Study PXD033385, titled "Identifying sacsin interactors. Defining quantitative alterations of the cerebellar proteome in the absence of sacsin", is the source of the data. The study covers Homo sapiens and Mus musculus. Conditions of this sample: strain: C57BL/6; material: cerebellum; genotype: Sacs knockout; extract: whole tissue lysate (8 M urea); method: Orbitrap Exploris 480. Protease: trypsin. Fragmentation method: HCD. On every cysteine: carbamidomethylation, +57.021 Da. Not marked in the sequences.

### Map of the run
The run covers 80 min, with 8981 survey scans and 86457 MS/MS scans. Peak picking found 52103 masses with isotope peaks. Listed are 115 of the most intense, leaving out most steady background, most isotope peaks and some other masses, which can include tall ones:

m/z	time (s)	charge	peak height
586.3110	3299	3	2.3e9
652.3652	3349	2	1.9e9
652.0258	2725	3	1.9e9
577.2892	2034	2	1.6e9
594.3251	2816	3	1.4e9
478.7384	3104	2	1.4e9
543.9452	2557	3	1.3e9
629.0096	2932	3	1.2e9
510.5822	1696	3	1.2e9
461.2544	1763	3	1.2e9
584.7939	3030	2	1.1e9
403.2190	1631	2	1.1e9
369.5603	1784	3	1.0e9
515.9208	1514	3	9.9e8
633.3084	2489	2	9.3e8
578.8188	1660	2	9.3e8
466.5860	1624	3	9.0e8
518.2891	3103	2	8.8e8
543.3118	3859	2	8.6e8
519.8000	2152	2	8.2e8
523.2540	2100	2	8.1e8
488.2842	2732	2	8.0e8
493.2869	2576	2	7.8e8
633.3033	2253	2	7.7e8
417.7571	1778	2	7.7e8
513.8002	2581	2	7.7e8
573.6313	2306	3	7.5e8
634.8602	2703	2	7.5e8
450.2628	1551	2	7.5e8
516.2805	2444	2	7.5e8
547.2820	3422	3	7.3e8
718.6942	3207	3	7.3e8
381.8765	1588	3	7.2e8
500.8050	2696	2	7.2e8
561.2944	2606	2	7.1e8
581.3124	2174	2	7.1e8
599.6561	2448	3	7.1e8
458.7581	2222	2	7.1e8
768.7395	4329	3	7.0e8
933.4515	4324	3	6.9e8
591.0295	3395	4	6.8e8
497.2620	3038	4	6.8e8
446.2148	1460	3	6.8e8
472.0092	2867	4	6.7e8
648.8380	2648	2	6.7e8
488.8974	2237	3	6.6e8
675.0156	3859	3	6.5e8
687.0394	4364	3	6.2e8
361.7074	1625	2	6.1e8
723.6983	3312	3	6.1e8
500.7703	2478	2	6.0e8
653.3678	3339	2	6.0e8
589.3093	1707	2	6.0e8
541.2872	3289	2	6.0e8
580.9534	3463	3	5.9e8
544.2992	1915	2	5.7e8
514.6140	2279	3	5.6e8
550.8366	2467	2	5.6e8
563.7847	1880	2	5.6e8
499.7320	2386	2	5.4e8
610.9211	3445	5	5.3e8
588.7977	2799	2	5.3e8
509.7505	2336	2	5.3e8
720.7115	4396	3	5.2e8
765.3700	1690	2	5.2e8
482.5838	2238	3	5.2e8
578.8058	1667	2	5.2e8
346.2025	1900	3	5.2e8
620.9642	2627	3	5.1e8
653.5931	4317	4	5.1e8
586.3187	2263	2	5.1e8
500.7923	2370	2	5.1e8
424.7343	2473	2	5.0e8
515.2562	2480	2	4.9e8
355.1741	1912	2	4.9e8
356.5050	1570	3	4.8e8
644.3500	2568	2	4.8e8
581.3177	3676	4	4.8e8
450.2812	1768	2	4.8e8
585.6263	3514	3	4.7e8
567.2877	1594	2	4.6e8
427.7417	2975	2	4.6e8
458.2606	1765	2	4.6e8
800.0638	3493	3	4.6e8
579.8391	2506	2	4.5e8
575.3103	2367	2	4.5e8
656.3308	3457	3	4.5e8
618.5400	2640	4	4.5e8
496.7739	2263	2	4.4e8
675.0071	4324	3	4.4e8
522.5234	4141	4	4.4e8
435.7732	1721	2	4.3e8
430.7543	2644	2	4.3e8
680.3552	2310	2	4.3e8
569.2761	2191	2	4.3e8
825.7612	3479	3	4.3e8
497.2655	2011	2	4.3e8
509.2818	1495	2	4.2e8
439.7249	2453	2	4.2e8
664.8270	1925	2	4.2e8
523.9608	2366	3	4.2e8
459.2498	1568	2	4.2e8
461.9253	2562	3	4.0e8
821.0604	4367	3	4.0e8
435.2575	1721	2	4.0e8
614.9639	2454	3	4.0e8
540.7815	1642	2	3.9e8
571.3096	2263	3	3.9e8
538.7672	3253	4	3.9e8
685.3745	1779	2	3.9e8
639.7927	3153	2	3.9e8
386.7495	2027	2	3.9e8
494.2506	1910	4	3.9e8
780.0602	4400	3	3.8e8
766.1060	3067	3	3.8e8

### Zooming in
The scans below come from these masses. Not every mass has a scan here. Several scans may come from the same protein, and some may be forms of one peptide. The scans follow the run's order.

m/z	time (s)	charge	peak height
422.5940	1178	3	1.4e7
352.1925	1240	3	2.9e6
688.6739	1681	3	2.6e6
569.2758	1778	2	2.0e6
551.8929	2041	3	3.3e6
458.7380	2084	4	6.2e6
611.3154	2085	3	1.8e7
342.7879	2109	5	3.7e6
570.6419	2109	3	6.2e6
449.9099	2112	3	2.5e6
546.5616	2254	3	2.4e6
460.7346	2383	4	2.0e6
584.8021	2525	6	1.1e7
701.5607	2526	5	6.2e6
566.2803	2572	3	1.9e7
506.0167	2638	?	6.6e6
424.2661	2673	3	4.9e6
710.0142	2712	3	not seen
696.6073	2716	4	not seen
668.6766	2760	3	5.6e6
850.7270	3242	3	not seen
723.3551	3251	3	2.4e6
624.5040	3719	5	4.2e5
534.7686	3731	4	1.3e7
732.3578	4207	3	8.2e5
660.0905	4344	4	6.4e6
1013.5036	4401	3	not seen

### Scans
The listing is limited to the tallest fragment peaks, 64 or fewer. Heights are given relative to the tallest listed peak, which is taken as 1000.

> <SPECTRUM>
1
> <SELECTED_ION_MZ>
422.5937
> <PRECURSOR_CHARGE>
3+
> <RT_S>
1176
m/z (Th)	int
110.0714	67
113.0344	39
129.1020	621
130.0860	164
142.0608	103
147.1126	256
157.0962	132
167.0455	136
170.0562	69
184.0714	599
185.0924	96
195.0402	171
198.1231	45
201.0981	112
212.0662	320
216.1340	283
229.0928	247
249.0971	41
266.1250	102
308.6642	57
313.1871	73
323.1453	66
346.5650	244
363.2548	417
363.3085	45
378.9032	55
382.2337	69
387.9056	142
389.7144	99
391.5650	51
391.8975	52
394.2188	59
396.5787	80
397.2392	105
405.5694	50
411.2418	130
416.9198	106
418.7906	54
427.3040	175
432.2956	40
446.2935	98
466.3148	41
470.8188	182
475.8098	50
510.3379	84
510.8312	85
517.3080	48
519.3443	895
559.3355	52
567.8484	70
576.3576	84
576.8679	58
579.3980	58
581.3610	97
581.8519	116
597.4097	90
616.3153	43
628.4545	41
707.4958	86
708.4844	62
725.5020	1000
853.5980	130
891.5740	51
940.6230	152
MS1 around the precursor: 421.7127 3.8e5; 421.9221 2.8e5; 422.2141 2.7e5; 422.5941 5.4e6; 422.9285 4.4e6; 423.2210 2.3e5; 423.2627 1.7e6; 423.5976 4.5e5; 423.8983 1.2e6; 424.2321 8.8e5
Possible peptides:
1. NNPSKPLRVIK | near certain
Protein: WD repeat-containing protein 1 (Wdr1, O88342)
Fragment annotation:
147.1126 → y1
628.4545 → y5
725.5020 → y6
363.2548 → y6^2+
853.5980 → y7
427.3040 → y7^2+
940.6230 → y8
470.8188 → y8^2+
519.3443 → y9^2+
346.5650 → y9^3+
229.0928 → b2
129.1020 → y1-18
130.0860 → y1-17
418.7906 → y7-17^2+
510.3379 → y9-18^2+
510.8312 → y9-17^2+
567.8484 → y10-17^2+
212.0662 → b2-17
201.0981 → a2
416.9198 → p-17^3+
157.0962 → internal PS-28
185.0924 → internal PS
198.1231 → internal SK-18
216.1340 → internal SK
313.1871 → internal PSK
466.3148 → internal PLRV
579.3980 → internal PLRVI

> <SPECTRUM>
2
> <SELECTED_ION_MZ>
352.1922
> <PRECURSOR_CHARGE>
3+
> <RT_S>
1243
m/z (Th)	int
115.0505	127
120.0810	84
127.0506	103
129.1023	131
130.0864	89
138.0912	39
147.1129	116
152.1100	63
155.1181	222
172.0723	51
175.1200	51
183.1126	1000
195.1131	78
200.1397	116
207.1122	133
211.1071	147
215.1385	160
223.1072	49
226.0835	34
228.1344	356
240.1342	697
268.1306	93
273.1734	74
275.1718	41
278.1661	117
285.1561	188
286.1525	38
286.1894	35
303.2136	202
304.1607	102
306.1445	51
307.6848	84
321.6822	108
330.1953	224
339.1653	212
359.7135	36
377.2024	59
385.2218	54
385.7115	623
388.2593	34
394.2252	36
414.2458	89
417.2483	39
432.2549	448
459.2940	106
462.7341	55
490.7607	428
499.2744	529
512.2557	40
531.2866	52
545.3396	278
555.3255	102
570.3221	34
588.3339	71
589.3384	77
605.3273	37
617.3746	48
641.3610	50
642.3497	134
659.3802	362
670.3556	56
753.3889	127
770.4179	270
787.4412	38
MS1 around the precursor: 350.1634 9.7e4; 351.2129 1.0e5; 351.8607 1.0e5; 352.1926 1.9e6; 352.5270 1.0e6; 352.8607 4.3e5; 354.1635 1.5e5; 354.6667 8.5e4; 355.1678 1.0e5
Possible peptides: not identified

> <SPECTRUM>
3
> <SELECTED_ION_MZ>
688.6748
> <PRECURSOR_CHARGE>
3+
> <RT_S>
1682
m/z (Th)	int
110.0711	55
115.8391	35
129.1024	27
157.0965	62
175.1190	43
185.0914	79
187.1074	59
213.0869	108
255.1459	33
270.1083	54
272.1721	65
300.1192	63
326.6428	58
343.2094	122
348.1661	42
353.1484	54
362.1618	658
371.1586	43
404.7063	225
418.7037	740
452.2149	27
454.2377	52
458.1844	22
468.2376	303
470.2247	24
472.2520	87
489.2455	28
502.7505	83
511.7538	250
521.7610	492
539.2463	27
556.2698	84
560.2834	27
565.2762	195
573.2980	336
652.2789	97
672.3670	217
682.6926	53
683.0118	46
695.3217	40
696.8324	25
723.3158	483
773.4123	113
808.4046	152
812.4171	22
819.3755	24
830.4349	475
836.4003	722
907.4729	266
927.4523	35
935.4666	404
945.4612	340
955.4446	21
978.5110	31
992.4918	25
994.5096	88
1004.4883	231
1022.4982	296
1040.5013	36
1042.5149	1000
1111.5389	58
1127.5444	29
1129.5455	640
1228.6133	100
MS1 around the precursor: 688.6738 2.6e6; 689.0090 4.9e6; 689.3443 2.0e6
Possible peptides:
1. HRDGGEALVSPDGTVTEAPR | near certain
Protein: Putative adenosylhomocysteinase 3 (Ahcyl2, Q68FL4)
Fragment annotation:
175.1190 → y1
272.1721 → y2
343.2094 → y3
472.2520 → y4
573.2980 → y5
672.3670 → y6
773.4123 → y7
830.4349 → y8
945.4612 → y9
1042.5149 → y10
521.7610 → y10^2+
1129.5455 → y11
565.2762 → y11^2+
1228.6133 → y12
652.2789 → b6
326.6428 → b6^2+
723.3158 → b7
362.1618 → b7^2+
836.4003 → b8
418.7037 → b8^2+
935.4666 → b9
468.2376 → b9^2+
1022.4982 → b10
511.7538 → b10^2+
560.2834 → b11^2+
696.8324 → b14^2+
255.1459 → y2-17
454.2377 → y4-18
556.2698 → y5-17
812.4171 → y8-18
927.4523 → y9-18
1111.5389 → y11-18
819.3755 → b8-17
1004.4883 → b10-18
502.7505 → b10-18^2+
695.3217 → a7
808.4046 → a8
907.4729 → a9
994.5096 → a10
157.0965 → internal SP-28
185.0914 → internal SP
187.1074 → internal VS
213.0869 → internal PD
270.1083 → internal PDG
300.1192 → internal SPD
371.1586 → internal PDGT
470.2247 → internal PDGTV
110.0711 → immonium H

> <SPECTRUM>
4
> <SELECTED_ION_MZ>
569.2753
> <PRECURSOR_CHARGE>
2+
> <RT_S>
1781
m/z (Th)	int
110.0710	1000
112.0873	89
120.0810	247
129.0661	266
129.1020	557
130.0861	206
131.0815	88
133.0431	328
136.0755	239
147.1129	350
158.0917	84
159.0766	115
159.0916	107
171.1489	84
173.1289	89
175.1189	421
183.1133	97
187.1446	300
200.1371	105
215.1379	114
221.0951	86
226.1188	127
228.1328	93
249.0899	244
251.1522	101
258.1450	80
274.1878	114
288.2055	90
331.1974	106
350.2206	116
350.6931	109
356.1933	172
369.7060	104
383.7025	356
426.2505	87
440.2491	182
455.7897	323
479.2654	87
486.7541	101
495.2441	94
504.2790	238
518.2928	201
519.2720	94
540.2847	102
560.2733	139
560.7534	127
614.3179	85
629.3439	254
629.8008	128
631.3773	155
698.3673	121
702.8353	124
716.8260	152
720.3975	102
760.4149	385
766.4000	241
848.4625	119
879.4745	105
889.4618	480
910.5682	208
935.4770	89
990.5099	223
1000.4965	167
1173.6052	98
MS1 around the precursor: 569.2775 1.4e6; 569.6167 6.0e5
Possible peptides:
1. M[+15.9949]TEELETLR | near certain
Protein: Serine/threonine-protein kinase MRCK beta (Cdc42bpb, Q7TT50)
Fragment annotation:
175.1189 → y1
288.2055 → y2
518.2928 → y4
631.3773 → y5
760.4149 → y6
889.4618 → y7
990.5099 → y8
249.0899 → b2
158.0917 → y1-17
486.7541 → y8-18^2+
221.0951 → a2
560.2733 → p-18^2+
112.0873 → immonium R-17

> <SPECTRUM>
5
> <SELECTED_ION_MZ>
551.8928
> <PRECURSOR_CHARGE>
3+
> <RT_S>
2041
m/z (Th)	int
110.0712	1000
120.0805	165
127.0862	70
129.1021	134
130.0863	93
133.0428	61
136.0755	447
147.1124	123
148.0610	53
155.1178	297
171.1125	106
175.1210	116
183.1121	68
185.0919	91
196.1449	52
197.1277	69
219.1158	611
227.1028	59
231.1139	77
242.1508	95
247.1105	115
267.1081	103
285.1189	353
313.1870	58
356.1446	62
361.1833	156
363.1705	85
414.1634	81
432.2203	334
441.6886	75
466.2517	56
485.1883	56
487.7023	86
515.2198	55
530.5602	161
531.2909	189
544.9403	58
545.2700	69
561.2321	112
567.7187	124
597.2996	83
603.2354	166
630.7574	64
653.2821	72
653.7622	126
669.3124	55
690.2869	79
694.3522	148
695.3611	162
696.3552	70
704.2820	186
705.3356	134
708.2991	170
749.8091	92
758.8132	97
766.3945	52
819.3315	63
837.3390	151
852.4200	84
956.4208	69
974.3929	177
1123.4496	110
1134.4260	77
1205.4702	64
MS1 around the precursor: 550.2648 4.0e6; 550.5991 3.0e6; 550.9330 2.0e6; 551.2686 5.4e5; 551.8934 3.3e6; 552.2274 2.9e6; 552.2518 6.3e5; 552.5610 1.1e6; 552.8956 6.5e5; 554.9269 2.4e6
Possible peptides:
1. M[+15.9949]VTTACHEFFEHE | near certain
Protein: Protein S100-B (S100b, P50114)
Fragment annotation:
148.0610 → y1
285.1189 → y2
414.1634 → y3
561.2321 → y4
708.2991 → y5
837.3390 → y6
974.3929 → y7
487.7023 → y7^2+
1134.4260 → y8
567.7187 → y8^2+
1205.4702 → y9
603.2354 → y9^2+
653.7622 → y10^2+
704.2820 → y11^2+
247.1105 → b2
267.1081 → y2-18
690.2869 → y5-18
819.3315 → y6-18
183.1121 → b2-64
219.1158 → a2
530.5602 → p-64^3+
110.0712 → immonium H
120.0805 → immonium F
133.0428 → immonium C(cam)

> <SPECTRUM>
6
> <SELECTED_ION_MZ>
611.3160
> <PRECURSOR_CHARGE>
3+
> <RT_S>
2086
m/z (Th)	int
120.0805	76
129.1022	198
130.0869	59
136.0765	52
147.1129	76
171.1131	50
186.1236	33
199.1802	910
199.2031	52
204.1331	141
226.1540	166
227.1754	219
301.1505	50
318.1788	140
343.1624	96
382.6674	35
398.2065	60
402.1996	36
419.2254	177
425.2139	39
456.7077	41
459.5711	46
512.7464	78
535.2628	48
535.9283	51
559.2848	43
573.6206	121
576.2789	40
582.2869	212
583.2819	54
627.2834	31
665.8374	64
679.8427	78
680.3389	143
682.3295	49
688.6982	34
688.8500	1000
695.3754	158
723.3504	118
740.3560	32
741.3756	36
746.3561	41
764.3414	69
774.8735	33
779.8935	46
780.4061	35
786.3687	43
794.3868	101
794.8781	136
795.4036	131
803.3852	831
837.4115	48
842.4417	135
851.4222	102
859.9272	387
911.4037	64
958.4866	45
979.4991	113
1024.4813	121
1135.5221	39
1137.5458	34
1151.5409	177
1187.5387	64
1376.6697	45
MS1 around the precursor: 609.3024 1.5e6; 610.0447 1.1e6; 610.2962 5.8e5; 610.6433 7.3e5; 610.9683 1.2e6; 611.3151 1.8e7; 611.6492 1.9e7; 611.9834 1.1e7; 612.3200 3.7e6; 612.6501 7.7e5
Possible peptides:
1. ILGGDPKGDHFLYTNGK | near certain
Protein: WD repeat-containing protein 1 (Wdr1, O88342)
Fragment annotation:
147.1129 → y1
204.1331 → y2
318.1788 → y3
419.2254 → y4
582.2869 → y5
695.3754 → y6
842.4417 → y7
979.4991 → y8
1151.5409 → y10
576.2789 → y10^2+
688.8500 → y12^2+
746.3561 → y13^2+
774.8735 → y14^2+
803.3852 → y15^2+
535.9283 → y15^3+
859.9272 → y16^2+
573.6206 → y16^3+
227.1754 → b2
129.1022 → y1-18
130.0869 → y1-17
186.1236 → y2-18
301.1505 → y3-17
402.1996 → y4-17
679.8427 → y12-18^2+
680.3389 → y12-17^2+
794.3868 → y15-18^2+
794.8781 → y15-17^2+
851.4222 → y16-17^2+
199.1802 → a2
171.1131 → internal LG
226.1540 → internal PK
343.1624 → internal LGGD
535.2628 → internal PKGDH
682.3295 → internal PKGDHF
120.0805 → immonium F
136.0765 → immonium Y

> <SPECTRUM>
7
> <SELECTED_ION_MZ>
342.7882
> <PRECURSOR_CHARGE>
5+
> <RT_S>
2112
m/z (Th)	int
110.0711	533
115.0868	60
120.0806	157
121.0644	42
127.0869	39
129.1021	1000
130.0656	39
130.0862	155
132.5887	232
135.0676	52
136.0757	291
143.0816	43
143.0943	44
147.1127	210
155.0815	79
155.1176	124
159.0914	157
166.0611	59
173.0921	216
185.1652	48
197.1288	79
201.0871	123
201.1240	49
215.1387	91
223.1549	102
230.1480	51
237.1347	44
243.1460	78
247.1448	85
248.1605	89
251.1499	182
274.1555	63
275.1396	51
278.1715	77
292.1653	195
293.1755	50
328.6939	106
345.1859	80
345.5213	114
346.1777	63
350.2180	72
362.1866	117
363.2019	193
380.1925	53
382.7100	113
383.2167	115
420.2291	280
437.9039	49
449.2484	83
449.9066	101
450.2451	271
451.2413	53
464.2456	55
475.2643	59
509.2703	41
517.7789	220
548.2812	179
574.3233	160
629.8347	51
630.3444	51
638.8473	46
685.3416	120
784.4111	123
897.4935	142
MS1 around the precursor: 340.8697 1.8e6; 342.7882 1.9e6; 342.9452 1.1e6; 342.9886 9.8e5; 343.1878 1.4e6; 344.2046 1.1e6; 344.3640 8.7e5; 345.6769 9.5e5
Possible peptides:
1. KYAAELHLVHWNTK | near certain
Protein: Carbonic anhydrase 2 (Ca2, P00920)
Fragment annotation:
147.1127 → y1
248.1605 → y2
548.2812 → y4
685.3416 → y5
784.4111 → y6
897.4935 → y7
449.2484 → y7^2+
517.7789 → y8^2+
345.5213 → y8^3+
574.3233 → y9^2+
383.2167 → y9^3+
638.8473 → y10^2+
449.9066 → y11^3+
292.1653 → b2
363.2019 → b3
450.2451 → b11^3+
129.1021 → y1-18
130.0862 → y1-17
230.1480 → y2-18
173.0921 → y3-17^2+
509.2703 → y8-17^2+
629.8347 → y10-18^2+
274.1555 → b2-18
275.1396 → b2-17
346.1777 → b3-17
115.0868 → internal AA-28
143.0816 → internal AA
201.0871 → internal AE
223.1549 → internal LH-28
237.1347 → internal VH
251.1499 → internal LH
350.2180 → internal HLV
380.1925 → internal ELH
110.0711 → immonium H
136.0757 → immonium Y
159.0914 → immonium W

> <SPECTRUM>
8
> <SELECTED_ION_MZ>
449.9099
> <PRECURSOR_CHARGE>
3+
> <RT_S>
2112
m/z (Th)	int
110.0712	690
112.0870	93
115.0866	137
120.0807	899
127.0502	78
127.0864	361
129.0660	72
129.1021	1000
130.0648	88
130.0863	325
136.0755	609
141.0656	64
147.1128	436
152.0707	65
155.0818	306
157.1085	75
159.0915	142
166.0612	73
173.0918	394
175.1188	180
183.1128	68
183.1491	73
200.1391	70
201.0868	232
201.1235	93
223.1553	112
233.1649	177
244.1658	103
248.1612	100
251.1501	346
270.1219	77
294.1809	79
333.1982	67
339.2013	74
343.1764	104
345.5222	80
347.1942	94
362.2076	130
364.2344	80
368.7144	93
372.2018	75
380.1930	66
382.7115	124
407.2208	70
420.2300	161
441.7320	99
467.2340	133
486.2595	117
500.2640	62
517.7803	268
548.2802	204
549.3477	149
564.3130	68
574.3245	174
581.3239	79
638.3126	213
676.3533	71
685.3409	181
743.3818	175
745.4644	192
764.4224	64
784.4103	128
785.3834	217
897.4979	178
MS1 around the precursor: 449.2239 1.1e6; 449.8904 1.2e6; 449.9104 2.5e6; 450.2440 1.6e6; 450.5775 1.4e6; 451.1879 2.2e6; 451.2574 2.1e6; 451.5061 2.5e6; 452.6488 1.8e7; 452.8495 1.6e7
Against scan 7, the neutral mass is about 362.20 Da lighter. The peaks in common include that scan's y2, y4, y5, y6, y7, y8^2+, y8^3+ and y9^2+.
Possible peptides:
1. AELHLVHWNTK | near certain
Protein: Carbonic anhydrase 2 (Ca2, P00920)
Fragment annotation:
147.1128 → y1
248.1612 → y2
362.2076 → y3
548.2802 → y4
685.3409 → y5
343.1764 → y5^2+
784.4103 → y6
897.4979 → y7
517.7803 → y8^2+
345.5222 → y8^3+
574.3245 → y9^2+
201.0868 → b2
564.3130 → b5
129.1021 → y1-18
130.0863 → y1-17
173.0918 → a2
364.2344 → internal LHL
380.1930 → internal ELH
110.0712 → immonium H
159.0915 → immonium W

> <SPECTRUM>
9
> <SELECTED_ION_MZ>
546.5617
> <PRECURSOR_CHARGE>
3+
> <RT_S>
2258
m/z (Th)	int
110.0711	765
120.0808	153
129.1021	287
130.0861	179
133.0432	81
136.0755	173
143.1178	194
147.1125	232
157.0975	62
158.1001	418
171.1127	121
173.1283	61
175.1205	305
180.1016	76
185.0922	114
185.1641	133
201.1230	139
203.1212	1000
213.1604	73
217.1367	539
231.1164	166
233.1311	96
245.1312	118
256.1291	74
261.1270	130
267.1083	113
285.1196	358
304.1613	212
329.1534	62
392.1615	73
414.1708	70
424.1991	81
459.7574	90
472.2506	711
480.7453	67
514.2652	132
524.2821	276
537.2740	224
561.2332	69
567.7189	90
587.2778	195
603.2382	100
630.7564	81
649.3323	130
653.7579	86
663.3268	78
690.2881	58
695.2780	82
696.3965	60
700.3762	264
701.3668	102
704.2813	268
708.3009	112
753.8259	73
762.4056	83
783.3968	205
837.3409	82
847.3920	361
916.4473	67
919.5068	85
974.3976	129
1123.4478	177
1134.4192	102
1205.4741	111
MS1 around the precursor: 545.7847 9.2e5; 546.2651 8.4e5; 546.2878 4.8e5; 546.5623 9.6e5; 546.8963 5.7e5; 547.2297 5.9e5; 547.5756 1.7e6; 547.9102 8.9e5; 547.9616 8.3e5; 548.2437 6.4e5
Relative to scan 5, the neutral mass is about 15.99 Da lighter. Shared peaks include that scan's y6, y7, y8, y8^2+, y9, y9^2+, y10^2+ and y11^2+. Moved by the same mass: that scan's b2 to 231.1164.
Possible peptides:
1. MVTTACHEFFEHE | near certain
Protein: Protein S100-B (S100b, P50114)
Fragment annotation:
285.1196 → y2
561.2332 → y4
708.3009 → y5
837.3409 → y6
974.3976 → y7
1134.4192 → y8
567.7189 → y8^2+
1205.4741 → y9
603.2382 → y9^2+
653.7579 → y10^2+
704.2813 → y11^2+
753.8259 → y12^2+
231.1164 → b2
267.1083 → y2-18
690.2881 → y5-18
695.2780 → y11-18^2+
392.1615 → b7-18^2+
203.1212 → a2
110.0711 → immonium H
120.0808 → immonium F
133.0432 → immonium C(cam)

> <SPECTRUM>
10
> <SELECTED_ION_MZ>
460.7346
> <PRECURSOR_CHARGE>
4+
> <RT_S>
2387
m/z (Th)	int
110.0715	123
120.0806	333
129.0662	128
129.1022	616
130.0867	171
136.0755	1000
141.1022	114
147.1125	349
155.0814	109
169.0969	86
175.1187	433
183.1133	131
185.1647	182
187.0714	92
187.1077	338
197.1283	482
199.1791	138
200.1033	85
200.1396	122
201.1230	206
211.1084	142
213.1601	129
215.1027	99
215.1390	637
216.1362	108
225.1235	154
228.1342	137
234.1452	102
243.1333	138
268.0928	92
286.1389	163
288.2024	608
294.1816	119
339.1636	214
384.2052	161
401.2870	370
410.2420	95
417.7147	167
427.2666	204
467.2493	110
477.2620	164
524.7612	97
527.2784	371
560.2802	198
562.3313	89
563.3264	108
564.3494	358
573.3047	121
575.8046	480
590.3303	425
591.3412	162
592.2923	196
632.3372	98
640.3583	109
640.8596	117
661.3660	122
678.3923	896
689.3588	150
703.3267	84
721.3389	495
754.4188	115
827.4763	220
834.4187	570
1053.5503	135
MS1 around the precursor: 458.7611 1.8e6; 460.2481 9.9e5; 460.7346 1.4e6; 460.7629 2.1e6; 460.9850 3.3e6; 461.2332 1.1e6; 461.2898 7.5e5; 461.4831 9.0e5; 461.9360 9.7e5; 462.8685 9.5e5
Possible peptides:
1. KVAQYMADVLEDSKDK | near certain
Protein: V-type proton ATPase subunit C 1 (Atp6v1c1, Q9Z1G3)
Fragment annotation:
147.1125 → y1
477.2620 → y4
592.2923 → y5
721.3389 → y6
834.4187 → y7
417.7147 → y7^2+
467.2493 → y8^2+
524.7612 → y9^2+
560.2802 → y10^2+
427.2666 → b4
590.3303 → b5
129.1022 → y1-18
130.0867 → y1-17
187.1077 → y3-17^2+
703.3267 → y6-18
141.1022 → b3-18^2+
410.2420 → b4-17
573.3047 → b5-17
562.3313 → a5
286.1389 → internal ADV
136.0755 → immonium Y

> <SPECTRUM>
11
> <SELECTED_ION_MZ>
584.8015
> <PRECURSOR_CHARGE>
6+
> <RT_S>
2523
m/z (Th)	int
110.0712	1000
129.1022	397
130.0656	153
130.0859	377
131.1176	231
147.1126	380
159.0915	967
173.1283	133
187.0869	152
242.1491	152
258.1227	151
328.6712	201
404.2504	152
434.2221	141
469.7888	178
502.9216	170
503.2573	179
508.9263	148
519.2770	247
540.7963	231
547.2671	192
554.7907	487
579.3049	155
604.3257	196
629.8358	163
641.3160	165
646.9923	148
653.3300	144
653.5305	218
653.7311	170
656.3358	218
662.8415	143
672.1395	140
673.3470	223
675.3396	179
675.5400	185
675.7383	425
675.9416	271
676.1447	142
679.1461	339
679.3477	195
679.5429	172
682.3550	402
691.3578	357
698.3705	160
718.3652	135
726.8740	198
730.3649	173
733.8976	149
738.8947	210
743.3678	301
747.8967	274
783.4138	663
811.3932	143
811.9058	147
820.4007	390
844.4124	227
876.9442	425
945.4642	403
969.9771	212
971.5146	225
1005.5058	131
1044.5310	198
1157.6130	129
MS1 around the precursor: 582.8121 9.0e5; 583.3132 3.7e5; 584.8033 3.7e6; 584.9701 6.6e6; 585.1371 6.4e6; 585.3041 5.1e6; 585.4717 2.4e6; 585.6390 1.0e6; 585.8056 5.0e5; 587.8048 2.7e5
Possible peptides:
1. IQDAHRLHHVSSLAWLDEHTLVTTSHDASVK | near certain
Protein: WD repeat-containing protein 1 (Wdr1, O88342)
Fragment annotation:
147.1126 → y1
404.2504 → y4
519.2770 → y5
656.3358 → y6
328.6712 → y6^2+
743.3678 → y7
844.4124 → y8
945.4642 → y9
1044.5310 → y10
1157.6130 → y11
579.3049 → y11^2+
629.8358 → y12^2+
698.3705 → y13^2+
508.9263 → y14^3+
820.4007 → y15^2+
547.2671 → y15^3+
876.9442 → y16^2+
969.9771 → y17^2+
646.9923 → y17^3+
1005.5058 → y18^2+
242.1491 → b2
971.5146 → b8
554.7907 → b9^2+
604.3257 → b10^2+
691.3578 → b12^2+
747.8967 → b13^2+
783.4138 → b14^2+
129.1022 → y1-18
130.0859 → y1-17
811.3932 → y15-18^2+
682.3550 → b12-18^2+
738.8947 → b13-18^2+
258.1227 → internal AW
110.0712 → immonium H
159.0915 → immonium W

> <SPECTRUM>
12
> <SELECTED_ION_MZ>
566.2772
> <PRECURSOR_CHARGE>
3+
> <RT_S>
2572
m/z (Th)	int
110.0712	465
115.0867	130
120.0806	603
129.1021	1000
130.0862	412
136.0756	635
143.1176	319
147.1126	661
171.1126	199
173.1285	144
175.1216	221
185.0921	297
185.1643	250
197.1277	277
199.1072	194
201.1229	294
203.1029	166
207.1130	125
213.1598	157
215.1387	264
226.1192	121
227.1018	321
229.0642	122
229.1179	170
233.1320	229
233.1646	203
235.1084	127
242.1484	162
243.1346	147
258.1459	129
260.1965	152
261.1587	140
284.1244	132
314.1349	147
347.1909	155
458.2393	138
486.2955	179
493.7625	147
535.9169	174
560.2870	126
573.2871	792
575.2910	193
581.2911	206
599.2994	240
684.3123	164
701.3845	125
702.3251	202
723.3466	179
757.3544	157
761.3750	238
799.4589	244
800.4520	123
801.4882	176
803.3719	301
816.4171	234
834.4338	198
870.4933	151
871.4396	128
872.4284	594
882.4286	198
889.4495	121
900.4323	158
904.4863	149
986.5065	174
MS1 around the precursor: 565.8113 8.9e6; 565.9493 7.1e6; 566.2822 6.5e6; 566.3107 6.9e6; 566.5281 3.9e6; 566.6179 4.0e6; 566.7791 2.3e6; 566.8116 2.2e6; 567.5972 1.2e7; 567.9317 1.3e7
Possible peptides:
1. QLEVEPEGLEPEAEK | very likely
Protein: Lon protease homolog, mitochondrial (Lonp1, Q8CGK3)
Fragment annotation:
147.1126 → y1
347.1909 → y3
573.2871 → y5
702.3251 → y6
872.4284 → y8
242.1484 → b2
599.2994 → b5
882.4286 → b8
129.1021 → y1-18
130.0862 → y1-17
258.1459 → y2-18
684.3123 → y6-18
581.2911 → b5-18
284.1244 → internal PEG

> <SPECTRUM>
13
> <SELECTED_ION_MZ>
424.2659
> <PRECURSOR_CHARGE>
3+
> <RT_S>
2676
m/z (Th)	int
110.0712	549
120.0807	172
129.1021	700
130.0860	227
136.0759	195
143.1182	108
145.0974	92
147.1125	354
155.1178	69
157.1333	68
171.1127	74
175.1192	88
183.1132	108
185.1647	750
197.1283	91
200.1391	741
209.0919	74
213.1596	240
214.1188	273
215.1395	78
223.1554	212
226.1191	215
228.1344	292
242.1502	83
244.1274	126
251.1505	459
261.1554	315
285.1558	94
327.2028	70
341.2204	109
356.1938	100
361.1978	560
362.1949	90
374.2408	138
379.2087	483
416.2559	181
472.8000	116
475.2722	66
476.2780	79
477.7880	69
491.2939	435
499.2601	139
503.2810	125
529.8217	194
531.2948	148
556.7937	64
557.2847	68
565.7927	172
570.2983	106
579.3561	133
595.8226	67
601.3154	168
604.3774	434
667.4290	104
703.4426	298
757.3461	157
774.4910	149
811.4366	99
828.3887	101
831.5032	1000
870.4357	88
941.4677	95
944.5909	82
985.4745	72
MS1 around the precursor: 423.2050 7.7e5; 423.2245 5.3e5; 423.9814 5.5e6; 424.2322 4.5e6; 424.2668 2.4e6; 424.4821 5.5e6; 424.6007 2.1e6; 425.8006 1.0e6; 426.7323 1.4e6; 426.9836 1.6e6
Possible peptides:
1. IVNIGAVLSTRK | near certain
Protein: Glutamate receptor ionotropic, NMDA 1 (Grin1, P35438)
Fragment annotation:
147.1125 → y1
491.2939 → y4
604.3774 → y5
703.4426 → y6
774.4910 → y7
831.5032 → y8
416.2559 → y8^2+
944.5909 → y9
472.8000 → y9^2+
529.8217 → y10^2+
579.3561 → y11^2+
213.1596 → b2
327.2028 → b3
129.1021 → y1-18
130.0860 → y1-17
185.1647 → a2
228.1344 → internal GAV
242.1502 → internal IGA
285.1558 → internal NIG
341.2204 → internal IGAV
356.1938 → internal NIGA

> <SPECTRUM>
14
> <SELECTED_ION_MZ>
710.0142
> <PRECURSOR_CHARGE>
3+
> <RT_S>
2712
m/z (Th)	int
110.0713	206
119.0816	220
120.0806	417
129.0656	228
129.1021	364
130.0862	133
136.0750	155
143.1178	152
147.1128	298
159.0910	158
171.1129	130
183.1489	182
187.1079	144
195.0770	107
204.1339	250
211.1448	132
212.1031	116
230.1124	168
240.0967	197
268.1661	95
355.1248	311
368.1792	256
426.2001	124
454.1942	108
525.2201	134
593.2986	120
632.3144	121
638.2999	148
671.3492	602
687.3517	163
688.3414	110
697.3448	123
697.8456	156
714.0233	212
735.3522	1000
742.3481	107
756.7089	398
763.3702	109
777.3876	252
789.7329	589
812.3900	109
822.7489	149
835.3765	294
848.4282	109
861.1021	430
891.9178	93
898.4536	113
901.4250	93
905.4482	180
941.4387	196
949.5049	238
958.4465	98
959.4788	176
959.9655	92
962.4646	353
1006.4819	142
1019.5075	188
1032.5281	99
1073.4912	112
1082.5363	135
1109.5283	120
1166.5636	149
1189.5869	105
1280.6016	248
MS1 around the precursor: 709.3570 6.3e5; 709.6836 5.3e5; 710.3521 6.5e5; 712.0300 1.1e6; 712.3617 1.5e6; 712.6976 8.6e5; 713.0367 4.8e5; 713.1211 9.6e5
Possible peptides:
1. IDRYTQQGFGNLPICM[+15.9949]AK | near certain
Protein: Monofunctional C1-tetrahydrofolate synthase, mitochondrial (Mthfd1l, Q3V3R1)
Fragment annotation:
147.1128 → y1
525.2201 → y4
638.2999 → y5
735.3522 → y6
368.1792 → y6^2+
848.4282 → y7
1019.5075 → y9
777.3876 → b6
905.4482 → b7
962.4646 → b8
1109.5283 → b9
1166.5636 → b10
1280.6016 → b11
697.3448 → b12^2+
129.1021 → y1-18
130.0862 → y1-17
671.3492 → y6-64
688.3414 → b12-18^2+
120.0806 → immonium F
136.0750 → immonium Y
697.8456 → b12^2+ isotope

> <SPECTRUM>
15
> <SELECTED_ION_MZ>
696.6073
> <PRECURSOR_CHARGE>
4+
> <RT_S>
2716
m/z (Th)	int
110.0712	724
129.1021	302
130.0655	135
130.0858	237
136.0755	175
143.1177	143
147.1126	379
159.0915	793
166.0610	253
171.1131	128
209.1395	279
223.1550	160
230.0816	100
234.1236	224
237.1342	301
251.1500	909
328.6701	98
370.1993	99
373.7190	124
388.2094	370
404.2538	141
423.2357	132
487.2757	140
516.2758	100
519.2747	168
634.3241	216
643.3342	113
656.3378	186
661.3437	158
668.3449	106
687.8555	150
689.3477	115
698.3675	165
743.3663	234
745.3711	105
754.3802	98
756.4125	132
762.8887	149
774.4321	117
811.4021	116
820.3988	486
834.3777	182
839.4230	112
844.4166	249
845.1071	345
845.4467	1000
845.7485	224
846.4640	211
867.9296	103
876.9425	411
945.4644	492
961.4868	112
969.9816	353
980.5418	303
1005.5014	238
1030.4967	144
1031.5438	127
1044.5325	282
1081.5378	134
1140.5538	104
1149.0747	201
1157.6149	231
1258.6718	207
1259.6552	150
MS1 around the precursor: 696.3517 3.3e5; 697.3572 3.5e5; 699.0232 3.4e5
Relative to scan 11, this peptide measures about 720.37 Da lighter. Shared peaks include that scan's y9, y10, y11, y13^2+, y15^2+, y16^2+, y17^2+ and y18^2+. Moved by the same mass, divided by the ion's charge: scan 11's b8 to 251.1500 (b2 here), b14^2+ to 423.2357 (b8^2+ here).
Possible peptides:
1. LHHVSSLAWLDEHTLVTTSHDASVK | near certain
Protein: WD repeat-containing protein 1 (Wdr1, O88342)
Fragment annotation:
147.1126 → y1
404.2538 → y4
519.2747 → y5
656.3378 → y6
328.6701 → y6^2+
743.3663 → y7
844.4166 → y8
945.4644 → y9
1044.5325 → y10
1157.6149 → y11
1258.6718 → y12
698.3675 → y13^2+
762.8887 → y14^2+
820.3988 → y15^2+
876.9425 → y16^2+
969.9816 → y17^2+
1005.5014 → y18^2+
1149.0747 → y21^2+
251.1500 → b2
388.2094 → b3
487.2757 → b4
661.3437 → b6
774.4321 → b7
423.2357 → b8^2+
1031.5438 → b9
516.2758 → b9^2+
1259.6552 → b11
129.1021 → y1-18
130.0858 → y1-17
811.4021 → y15-18^2+
867.9296 → y16-18^2+
1140.5538 → y21-17^2+
370.1993 → b3-18
643.3342 → b6-18
756.4125 → b7-18
754.3802 → b13-18^2+
223.1550 → a2
209.1395 → internal HV-28
237.1342 → internal HV
110.0712 → immonium H
159.0915 → immonium W

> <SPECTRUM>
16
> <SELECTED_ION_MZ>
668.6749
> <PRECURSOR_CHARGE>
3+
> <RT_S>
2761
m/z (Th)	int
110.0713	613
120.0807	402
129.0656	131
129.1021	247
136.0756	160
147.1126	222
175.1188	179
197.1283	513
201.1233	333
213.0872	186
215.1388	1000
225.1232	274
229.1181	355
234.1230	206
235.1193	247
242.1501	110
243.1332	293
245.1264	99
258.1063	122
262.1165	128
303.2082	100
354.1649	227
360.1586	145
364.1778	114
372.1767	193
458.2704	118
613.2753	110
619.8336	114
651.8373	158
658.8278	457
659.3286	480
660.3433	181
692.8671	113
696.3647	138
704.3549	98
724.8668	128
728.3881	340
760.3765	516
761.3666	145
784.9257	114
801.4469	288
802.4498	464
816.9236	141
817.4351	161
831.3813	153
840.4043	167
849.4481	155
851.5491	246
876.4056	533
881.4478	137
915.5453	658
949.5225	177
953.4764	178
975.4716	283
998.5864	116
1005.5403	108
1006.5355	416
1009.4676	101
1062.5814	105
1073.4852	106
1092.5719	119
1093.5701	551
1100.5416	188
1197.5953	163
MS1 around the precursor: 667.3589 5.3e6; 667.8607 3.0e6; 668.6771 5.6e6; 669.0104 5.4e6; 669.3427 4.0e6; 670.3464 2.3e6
Possible peptides:
1. EIEIAEQEM[+15.9949]PALM[+15.9949]ALRK | near certain
Protein: Putative adenosylhomocysteinase 3 (Ahcyl2, Q68FL4)
Fragment annotation:
147.1126 → y1
303.2082 → y2
915.5453 → y8
458.2704 → y8^2+
1062.5814 → y9
660.3433 → y11^2+
724.8668 → y12^2+
760.3765 → y13^2+
816.9236 → y14^2+
881.4478 → y15^2+
243.1332 → b2
372.1767 → b3
129.1021 → y1-18
851.5491 → y8-64
998.5864 → y9-64
651.8373 → y11-17^2+
692.8671 → y12-64^2+
728.3881 → y13-64^2+
784.9257 → y14-64^2+
849.4481 → y15-64^2+
225.1232 → b2-18
354.1649 → b3-18
215.1388 → a2

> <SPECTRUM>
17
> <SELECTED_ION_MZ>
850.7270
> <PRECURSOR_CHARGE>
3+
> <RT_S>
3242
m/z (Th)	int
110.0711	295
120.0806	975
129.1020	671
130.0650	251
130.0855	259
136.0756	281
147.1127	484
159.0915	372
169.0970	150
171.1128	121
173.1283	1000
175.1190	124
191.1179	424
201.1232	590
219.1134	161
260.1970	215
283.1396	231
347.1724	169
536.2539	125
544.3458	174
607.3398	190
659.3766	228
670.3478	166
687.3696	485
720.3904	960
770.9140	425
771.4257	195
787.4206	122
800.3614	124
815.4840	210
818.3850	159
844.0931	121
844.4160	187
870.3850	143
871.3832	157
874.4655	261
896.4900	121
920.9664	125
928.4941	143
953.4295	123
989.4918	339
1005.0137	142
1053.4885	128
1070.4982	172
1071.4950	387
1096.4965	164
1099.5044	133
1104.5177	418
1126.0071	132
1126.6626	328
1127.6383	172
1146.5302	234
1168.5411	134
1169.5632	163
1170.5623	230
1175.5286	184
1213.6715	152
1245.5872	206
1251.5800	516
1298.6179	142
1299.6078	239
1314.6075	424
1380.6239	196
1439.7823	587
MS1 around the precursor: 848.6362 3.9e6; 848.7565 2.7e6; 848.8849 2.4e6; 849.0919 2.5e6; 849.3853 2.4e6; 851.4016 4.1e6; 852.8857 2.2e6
Possible peptides:
1. SIVNN[+0.9840]GHSFNVEFDDSQDNAVLK | likely
2. SIVNNGHSFN[+0.9840]VEFDDSQDNAVLK | long shot
3. SIVN[+0.9840]NGHSFNVEFDDSQDNAVLK | long shot
Localization is not certain.
Protein: Carbonic anhydrase 2 (Ca2, P00920)
Fragment annotation, assuming the first:
147.1127 → y1
260.1970 → y2
544.3458 → y5
659.3766 → y6
787.4206 → y7
874.4655 → y8
989.4918 → y9
1104.5177 → y10
1251.5800 → y11
1380.6239 → y12
1126.0071 → y20^2+
1175.5286 → y21^2+
201.1232 → b2
1071.4950 → b10
536.2539 → b10^2+
1170.5623 → b11
1299.6078 → b12
129.1020 → y1-18
130.0855 → y1-17
1053.4885 → b10-18
173.1283 → a2
171.1128 → internal AV
110.0711 → immonium H
120.0806 → immonium F

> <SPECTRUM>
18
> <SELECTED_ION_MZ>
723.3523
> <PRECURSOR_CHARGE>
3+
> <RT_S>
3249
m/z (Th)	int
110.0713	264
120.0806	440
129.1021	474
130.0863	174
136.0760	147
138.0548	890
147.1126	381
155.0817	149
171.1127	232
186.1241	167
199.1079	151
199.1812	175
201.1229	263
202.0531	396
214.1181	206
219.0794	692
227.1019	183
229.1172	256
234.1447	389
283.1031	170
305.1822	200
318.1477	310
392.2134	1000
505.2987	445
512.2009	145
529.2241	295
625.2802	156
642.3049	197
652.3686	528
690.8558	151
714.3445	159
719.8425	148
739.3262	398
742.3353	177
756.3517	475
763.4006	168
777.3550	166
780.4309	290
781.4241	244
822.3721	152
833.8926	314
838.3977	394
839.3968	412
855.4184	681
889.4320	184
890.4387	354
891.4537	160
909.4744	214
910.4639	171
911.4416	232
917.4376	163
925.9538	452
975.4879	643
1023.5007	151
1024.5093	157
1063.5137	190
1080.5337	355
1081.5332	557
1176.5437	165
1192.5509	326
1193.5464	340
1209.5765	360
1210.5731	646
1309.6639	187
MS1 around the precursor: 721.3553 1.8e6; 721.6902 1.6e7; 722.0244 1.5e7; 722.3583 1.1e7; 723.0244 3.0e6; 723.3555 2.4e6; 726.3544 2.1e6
Possible peptides:
1. AM[+15.9949]VALIDVFH[+15.9949]QYSGREGDK | long shot
Protein: Protein S100-B (S100b, P50114), if the peptide is right
Fragment annotation:
147.1126 → y1
719.8425 → y12^2+
777.3550 → y13^2+
833.8926 → y14^2+
890.4387 → y15^2+
925.9538 → y16^2+
975.4879 → y17^2+
219.0794 → b2
318.1477 → b3
129.1021 → y1-18
130.0863 → y1-17
917.4376 → y16-17^2+
155.0817 → b2-64
110.0713 → immonium H
120.0806 → immonium F
136.0760 → immonium Y

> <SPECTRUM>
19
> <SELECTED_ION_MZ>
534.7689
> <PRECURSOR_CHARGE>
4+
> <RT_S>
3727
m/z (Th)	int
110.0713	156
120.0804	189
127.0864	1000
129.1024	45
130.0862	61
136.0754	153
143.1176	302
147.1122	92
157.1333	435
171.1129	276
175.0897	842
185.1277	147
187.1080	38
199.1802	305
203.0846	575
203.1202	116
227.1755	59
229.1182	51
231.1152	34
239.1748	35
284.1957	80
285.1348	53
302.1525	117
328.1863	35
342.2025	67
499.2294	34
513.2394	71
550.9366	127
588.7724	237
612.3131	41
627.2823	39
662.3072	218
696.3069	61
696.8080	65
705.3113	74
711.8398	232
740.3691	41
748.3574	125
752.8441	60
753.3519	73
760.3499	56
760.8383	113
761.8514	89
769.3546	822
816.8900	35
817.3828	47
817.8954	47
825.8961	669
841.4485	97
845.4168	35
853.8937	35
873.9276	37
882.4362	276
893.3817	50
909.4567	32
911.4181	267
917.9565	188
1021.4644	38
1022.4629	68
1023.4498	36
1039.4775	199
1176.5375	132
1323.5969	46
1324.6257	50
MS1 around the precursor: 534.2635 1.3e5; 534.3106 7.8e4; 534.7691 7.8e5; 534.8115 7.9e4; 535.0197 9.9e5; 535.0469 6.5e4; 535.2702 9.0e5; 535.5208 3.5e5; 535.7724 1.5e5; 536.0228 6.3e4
Possible peptides:
1. AMVALIDVFHQYSGREGDK | near certain
Protein: Protein S100-B (S100b, P50114)
Fragment annotation:
147.1122 → y1
748.3574 → y7
911.4181 → y8
1039.4775 → y9
1176.5375 → y10
588.7724 → y10^2+
1323.5969 → y11
662.3072 → y11^2+
711.8398 → y12^2+
769.3546 → y13^2+
513.2394 → y13^3+
825.8961 → y14^2+
550.9366 → y14^3+
882.4362 → y15^2+
917.9565 → y16^2+
612.3131 → y16^3+
203.0846 → b2
302.1525 → b3
909.4567 → b16^2+
129.1024 → y1-18
130.0862 → y1-17
1021.4644 → y9-18
760.3499 → y13-18^2+
760.8383 → y13-17^2+
816.8900 → y14-18^2+
817.3828 → y14-17^2+
873.9276 → y15-17^2+
175.0897 → a2
143.1176 → internal VA-28
157.1333 → internal AL-28
171.1129 → internal VA
185.1277 → internal AL
199.1802 → internal LI-28
203.1202 → internal MV-28
227.1755 → internal LI
229.1182 → internal ID
231.1152 → internal MV
284.1957 → internal VAL
285.1348 → internal FH
328.1863 → internal IDV
342.2025 → internal LID
499.2294 → internal DVFH
110.0713 → immonium H
120.0804 → immonium F
136.0754 → immonium Y

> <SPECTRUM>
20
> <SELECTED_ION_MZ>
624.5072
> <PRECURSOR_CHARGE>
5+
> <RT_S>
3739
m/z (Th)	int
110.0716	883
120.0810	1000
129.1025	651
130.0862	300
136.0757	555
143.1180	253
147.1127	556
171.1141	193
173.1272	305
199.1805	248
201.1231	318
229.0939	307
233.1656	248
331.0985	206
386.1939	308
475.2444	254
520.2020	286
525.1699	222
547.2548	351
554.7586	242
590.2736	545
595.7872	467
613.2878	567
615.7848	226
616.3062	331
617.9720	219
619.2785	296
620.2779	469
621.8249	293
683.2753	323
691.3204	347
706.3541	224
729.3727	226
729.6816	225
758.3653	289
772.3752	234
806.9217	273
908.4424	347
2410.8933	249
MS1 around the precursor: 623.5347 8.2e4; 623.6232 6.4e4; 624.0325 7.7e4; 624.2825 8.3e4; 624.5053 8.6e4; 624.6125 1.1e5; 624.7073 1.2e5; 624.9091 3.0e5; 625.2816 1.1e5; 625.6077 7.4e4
Possible peptides:
1. KM[+15.9949]DEYVASLHLPTFDAHLTELTDEQAK | very likely
Protein: Putative adenosylhomocysteinase 3 (Ahcyl2, Q68FL4)
Fragment annotation:
147.1127 → y1
475.2444 → y4
590.2736 → y5
691.3204 → y6
908.4424 → y16^2+
520.2020 → b4
683.2753 → b5
595.7872 → b10^2+
772.3752 → b20^3+
129.1025 → y1-18
130.0862 → y1-17
201.1231 → y2-17
143.1180 → internal VA-28
171.1141 → internal VA
110.0716 → immonium H
120.0810 → immonium F
136.0757 → immonium Y

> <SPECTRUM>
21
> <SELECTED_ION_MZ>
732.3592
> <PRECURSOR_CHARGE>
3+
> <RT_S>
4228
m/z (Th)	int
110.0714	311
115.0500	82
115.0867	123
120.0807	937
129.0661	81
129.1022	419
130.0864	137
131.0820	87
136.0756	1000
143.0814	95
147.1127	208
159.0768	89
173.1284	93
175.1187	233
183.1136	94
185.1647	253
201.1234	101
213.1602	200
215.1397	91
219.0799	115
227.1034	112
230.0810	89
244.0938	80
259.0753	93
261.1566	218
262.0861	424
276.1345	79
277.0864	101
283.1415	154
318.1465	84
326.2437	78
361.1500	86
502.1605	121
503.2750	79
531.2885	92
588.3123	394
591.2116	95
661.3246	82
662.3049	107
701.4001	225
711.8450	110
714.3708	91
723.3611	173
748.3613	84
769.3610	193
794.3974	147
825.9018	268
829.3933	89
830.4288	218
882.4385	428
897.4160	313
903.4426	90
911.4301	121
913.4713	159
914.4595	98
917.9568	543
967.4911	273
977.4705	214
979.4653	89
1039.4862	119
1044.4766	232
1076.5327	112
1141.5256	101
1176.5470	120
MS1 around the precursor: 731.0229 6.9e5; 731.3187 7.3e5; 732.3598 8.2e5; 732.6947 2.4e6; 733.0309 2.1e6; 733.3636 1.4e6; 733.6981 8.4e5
Against scan 19, the neutral mass is about 59.01 Da heavier. Recurring here: that scan's y9, y10, y11^2+, y12^2+, y13^2+, y14^2+, y15^2+ and y16^2+. Shifted by that mass: that scan's b2 to 262.0861.
Possible peptides:
1. [+43.0058]-AM[+15.9949]VALIDVFHQYSGREGDK | likely
Protein: Protein S100-B (S100b, P50114), if the peptide is right
Fragment annotation:
147.1127 → y1
661.3246 → y6
748.3613 → y7
911.4301 → y8
1039.4862 → y9
1176.5470 → y10
662.3049 → y11^2+
711.8450 → y12^2+
769.3610 → y13^2+
825.9018 → y14^2+
882.4385 → y15^2+
917.9568 → y16^2+
967.4911 → y17^2+
115.0500 → b1
262.0861 → b2
361.1500 → b3
129.1022 → y1-18
130.0864 → y1-17
318.1465 → internal M[+15.9949]VA
110.0714 → immonium H
120.0807 → immonium F
136.0756 → immonium Y

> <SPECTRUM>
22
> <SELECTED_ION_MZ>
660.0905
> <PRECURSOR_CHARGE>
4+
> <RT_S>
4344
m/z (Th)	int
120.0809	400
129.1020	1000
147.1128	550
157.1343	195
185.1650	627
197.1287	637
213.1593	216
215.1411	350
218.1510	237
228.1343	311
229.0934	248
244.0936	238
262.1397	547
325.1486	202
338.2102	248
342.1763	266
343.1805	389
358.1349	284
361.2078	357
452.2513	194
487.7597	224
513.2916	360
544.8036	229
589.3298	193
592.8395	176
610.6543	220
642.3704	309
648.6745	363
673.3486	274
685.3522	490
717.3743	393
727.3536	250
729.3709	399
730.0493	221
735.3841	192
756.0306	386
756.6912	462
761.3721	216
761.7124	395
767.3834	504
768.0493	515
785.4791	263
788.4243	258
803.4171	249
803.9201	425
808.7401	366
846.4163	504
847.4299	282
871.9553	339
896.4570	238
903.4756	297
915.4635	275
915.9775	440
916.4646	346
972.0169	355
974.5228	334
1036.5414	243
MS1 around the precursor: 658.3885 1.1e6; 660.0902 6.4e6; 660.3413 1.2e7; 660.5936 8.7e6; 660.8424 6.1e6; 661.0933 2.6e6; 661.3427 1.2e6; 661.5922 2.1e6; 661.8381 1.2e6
Possible peptides:
1. [-18.0106]-ELINNELSHFLEEIKEQEVVDK | toss-up
Protein: Protein S100-B (S100b, P50114), if the peptide is right
Fragment annotation:
147.1128 → y1
262.1397 → y2
361.2078 → y3
589.3298 → y5
717.3743 → y6
846.4163 → y7
974.5228 → y8
487.7597 → y8^2+
673.3486 → y11^2+
803.4171 → y13^2+
871.9553 → y14^2+
915.4635 → y15^2+
610.6543 → y15^3+
972.0169 → y16^2+
1036.5414 → y17^2+
729.3709 → y18^3+
767.3834 → y19^3+
338.2102 → b3
452.2513 → b4
896.4570 → b15^2+
129.1020 → y1-18
197.1287 → a2
342.1763 → internal INN
358.1349 → internal NNE
120.0809 → immonium F
803.9201 → y13^2+ isotope

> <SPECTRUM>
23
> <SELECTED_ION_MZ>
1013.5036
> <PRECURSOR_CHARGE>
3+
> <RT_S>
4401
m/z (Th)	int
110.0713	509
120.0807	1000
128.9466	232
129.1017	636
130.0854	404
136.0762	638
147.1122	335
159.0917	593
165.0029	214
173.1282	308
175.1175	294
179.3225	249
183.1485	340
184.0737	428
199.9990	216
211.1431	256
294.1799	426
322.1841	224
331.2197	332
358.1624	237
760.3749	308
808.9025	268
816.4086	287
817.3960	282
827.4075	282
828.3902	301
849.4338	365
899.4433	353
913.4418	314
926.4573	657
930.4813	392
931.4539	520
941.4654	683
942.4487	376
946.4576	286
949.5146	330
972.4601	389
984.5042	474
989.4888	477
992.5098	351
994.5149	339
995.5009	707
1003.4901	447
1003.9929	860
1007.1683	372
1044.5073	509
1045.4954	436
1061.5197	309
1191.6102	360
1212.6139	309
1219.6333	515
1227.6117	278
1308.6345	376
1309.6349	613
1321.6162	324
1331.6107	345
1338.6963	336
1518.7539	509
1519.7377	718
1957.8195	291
Possible peptides:
1. SYAFRGPFPPVWNPITYLDNNNLWR via the M+1 peak | likely
Protein: Amine oxidase [flavin-containing] B (Maob, Q8BW75), if the peptide is right
Fragment annotation:
175.1175 → y1
816.4086 → y6
931.4539 → y7
1044.5073 → y8
1308.6345 → y10
1518.7539 → y12
926.4573 → b8
1219.6333 → b11
1519.7377 → b13
760.3749 → b13^2+
808.9025 → b14^2+
913.4418 → y7-18
1007.1683 → p-18^3+
294.1799 → internal PPV
120.0807 → immonium F
136.0762 → immonium Y
159.0917 → immonium W
1309.6349 → y10 isotope

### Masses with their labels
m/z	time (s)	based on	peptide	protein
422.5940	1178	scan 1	NNPSKPLRVIK	Wdr1
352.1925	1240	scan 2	unassigned	-
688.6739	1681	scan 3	HRDGGEALVSPDGTVTEAPR	Ahcyl2
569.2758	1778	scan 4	M[+15.9949]TEELETLR	Cdc42bpb
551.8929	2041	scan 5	M[+15.9949]VTTACHEFFEHE	S100b
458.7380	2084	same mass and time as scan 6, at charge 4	ILGGDPKGDHFLYTNGK	Wdr1
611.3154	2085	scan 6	ILGGDPKGDHFLYTNGK	Wdr1
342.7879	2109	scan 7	KYAAELHLVHWNTK	Ca2
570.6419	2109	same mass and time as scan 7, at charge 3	KYAAELHLVHWNTK	Ca2
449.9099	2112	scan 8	AELHLVHWNTK	Ca2
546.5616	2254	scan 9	MVTTACHEFFEHE	S100b
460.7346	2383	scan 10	KVAQYMADVLEDSKDK	Atp6v1c1
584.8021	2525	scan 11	IQDAHRLHHVSSLAWLDEHTLVTTSHDASVK	Wdr1
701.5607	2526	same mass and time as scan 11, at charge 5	IQDAHRLHHVSSLAWLDEHTLVTTSHDASVK	Wdr1
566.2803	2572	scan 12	QLEVEPEGLEPEAEK	Lonp1
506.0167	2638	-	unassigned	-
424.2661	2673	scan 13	IVNIGAVLSTRK	Grin1
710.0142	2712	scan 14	IDRYTQQGFGNLPICM[+15.9949]AK	Mthfd1l
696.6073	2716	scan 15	LHHVSSLAWLDEHTLVTTSHDASVK	Wdr1
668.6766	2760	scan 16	EIEIAEQEM[+15.9949]PALM[+15.9949]ALRK	Ahcyl2
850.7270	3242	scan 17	SIVNN[+0.9840]GHSFNVEFDDSQDNAVLK (site uncertain)	Ca2
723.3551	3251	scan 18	AM[+15.9949]VALIDVFH[+15.9949]QYSGREGDK (only a guess)	S100b, if the peptide is right
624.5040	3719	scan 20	KM[+15.9949]DEYVASLHLPTFDAHLTELTDEQAK	Ahcyl2
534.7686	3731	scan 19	AMVALIDVFHQYSGREGDK	S100b
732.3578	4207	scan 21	[+43.0058]-AM[+15.9949]VALIDVFHQYSGREGDK (uncertain)	S100b, if the peptide is right
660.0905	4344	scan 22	[-18.0106]-ELINNELSHFLEEIKEQEVVDK (uncertain)	S100b, if the peptide is right
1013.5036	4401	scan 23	SYAFRGPFPPVWNPITYLDNNNLWR via the M+1 peak (uncertain)	Maob, if the peptide is right

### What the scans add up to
- Scans 1, 6, 11 and 15: 4 peptides of WD repeat-containing protein 1 (Wdr1, O88342). These scans cover residues 22-38, 307-317 and 570-600 of its 606 residues.
- Scans 3, 16 and 20: 3 peptides of Putative adenosylhomocysteinase 3 (Ahcyl2, Q68FL4). These scans cover residues 100-119, 202-218 and 570-596 of its 613 residues.
- Scans 5, 9 and 19: 2 peptides of Protein S100-B (S100b, P50114). These scans cover residues 7-25 and 80-92 of its 92 residues. Scans 18, 21 and 22 may belong here too.
- Scans 7, 8 and 17: 3 peptides of Carbonic anhydrase 2 (Ca2, P00920). These scans cover residues 58-80 and 113-126 of its 260 residues.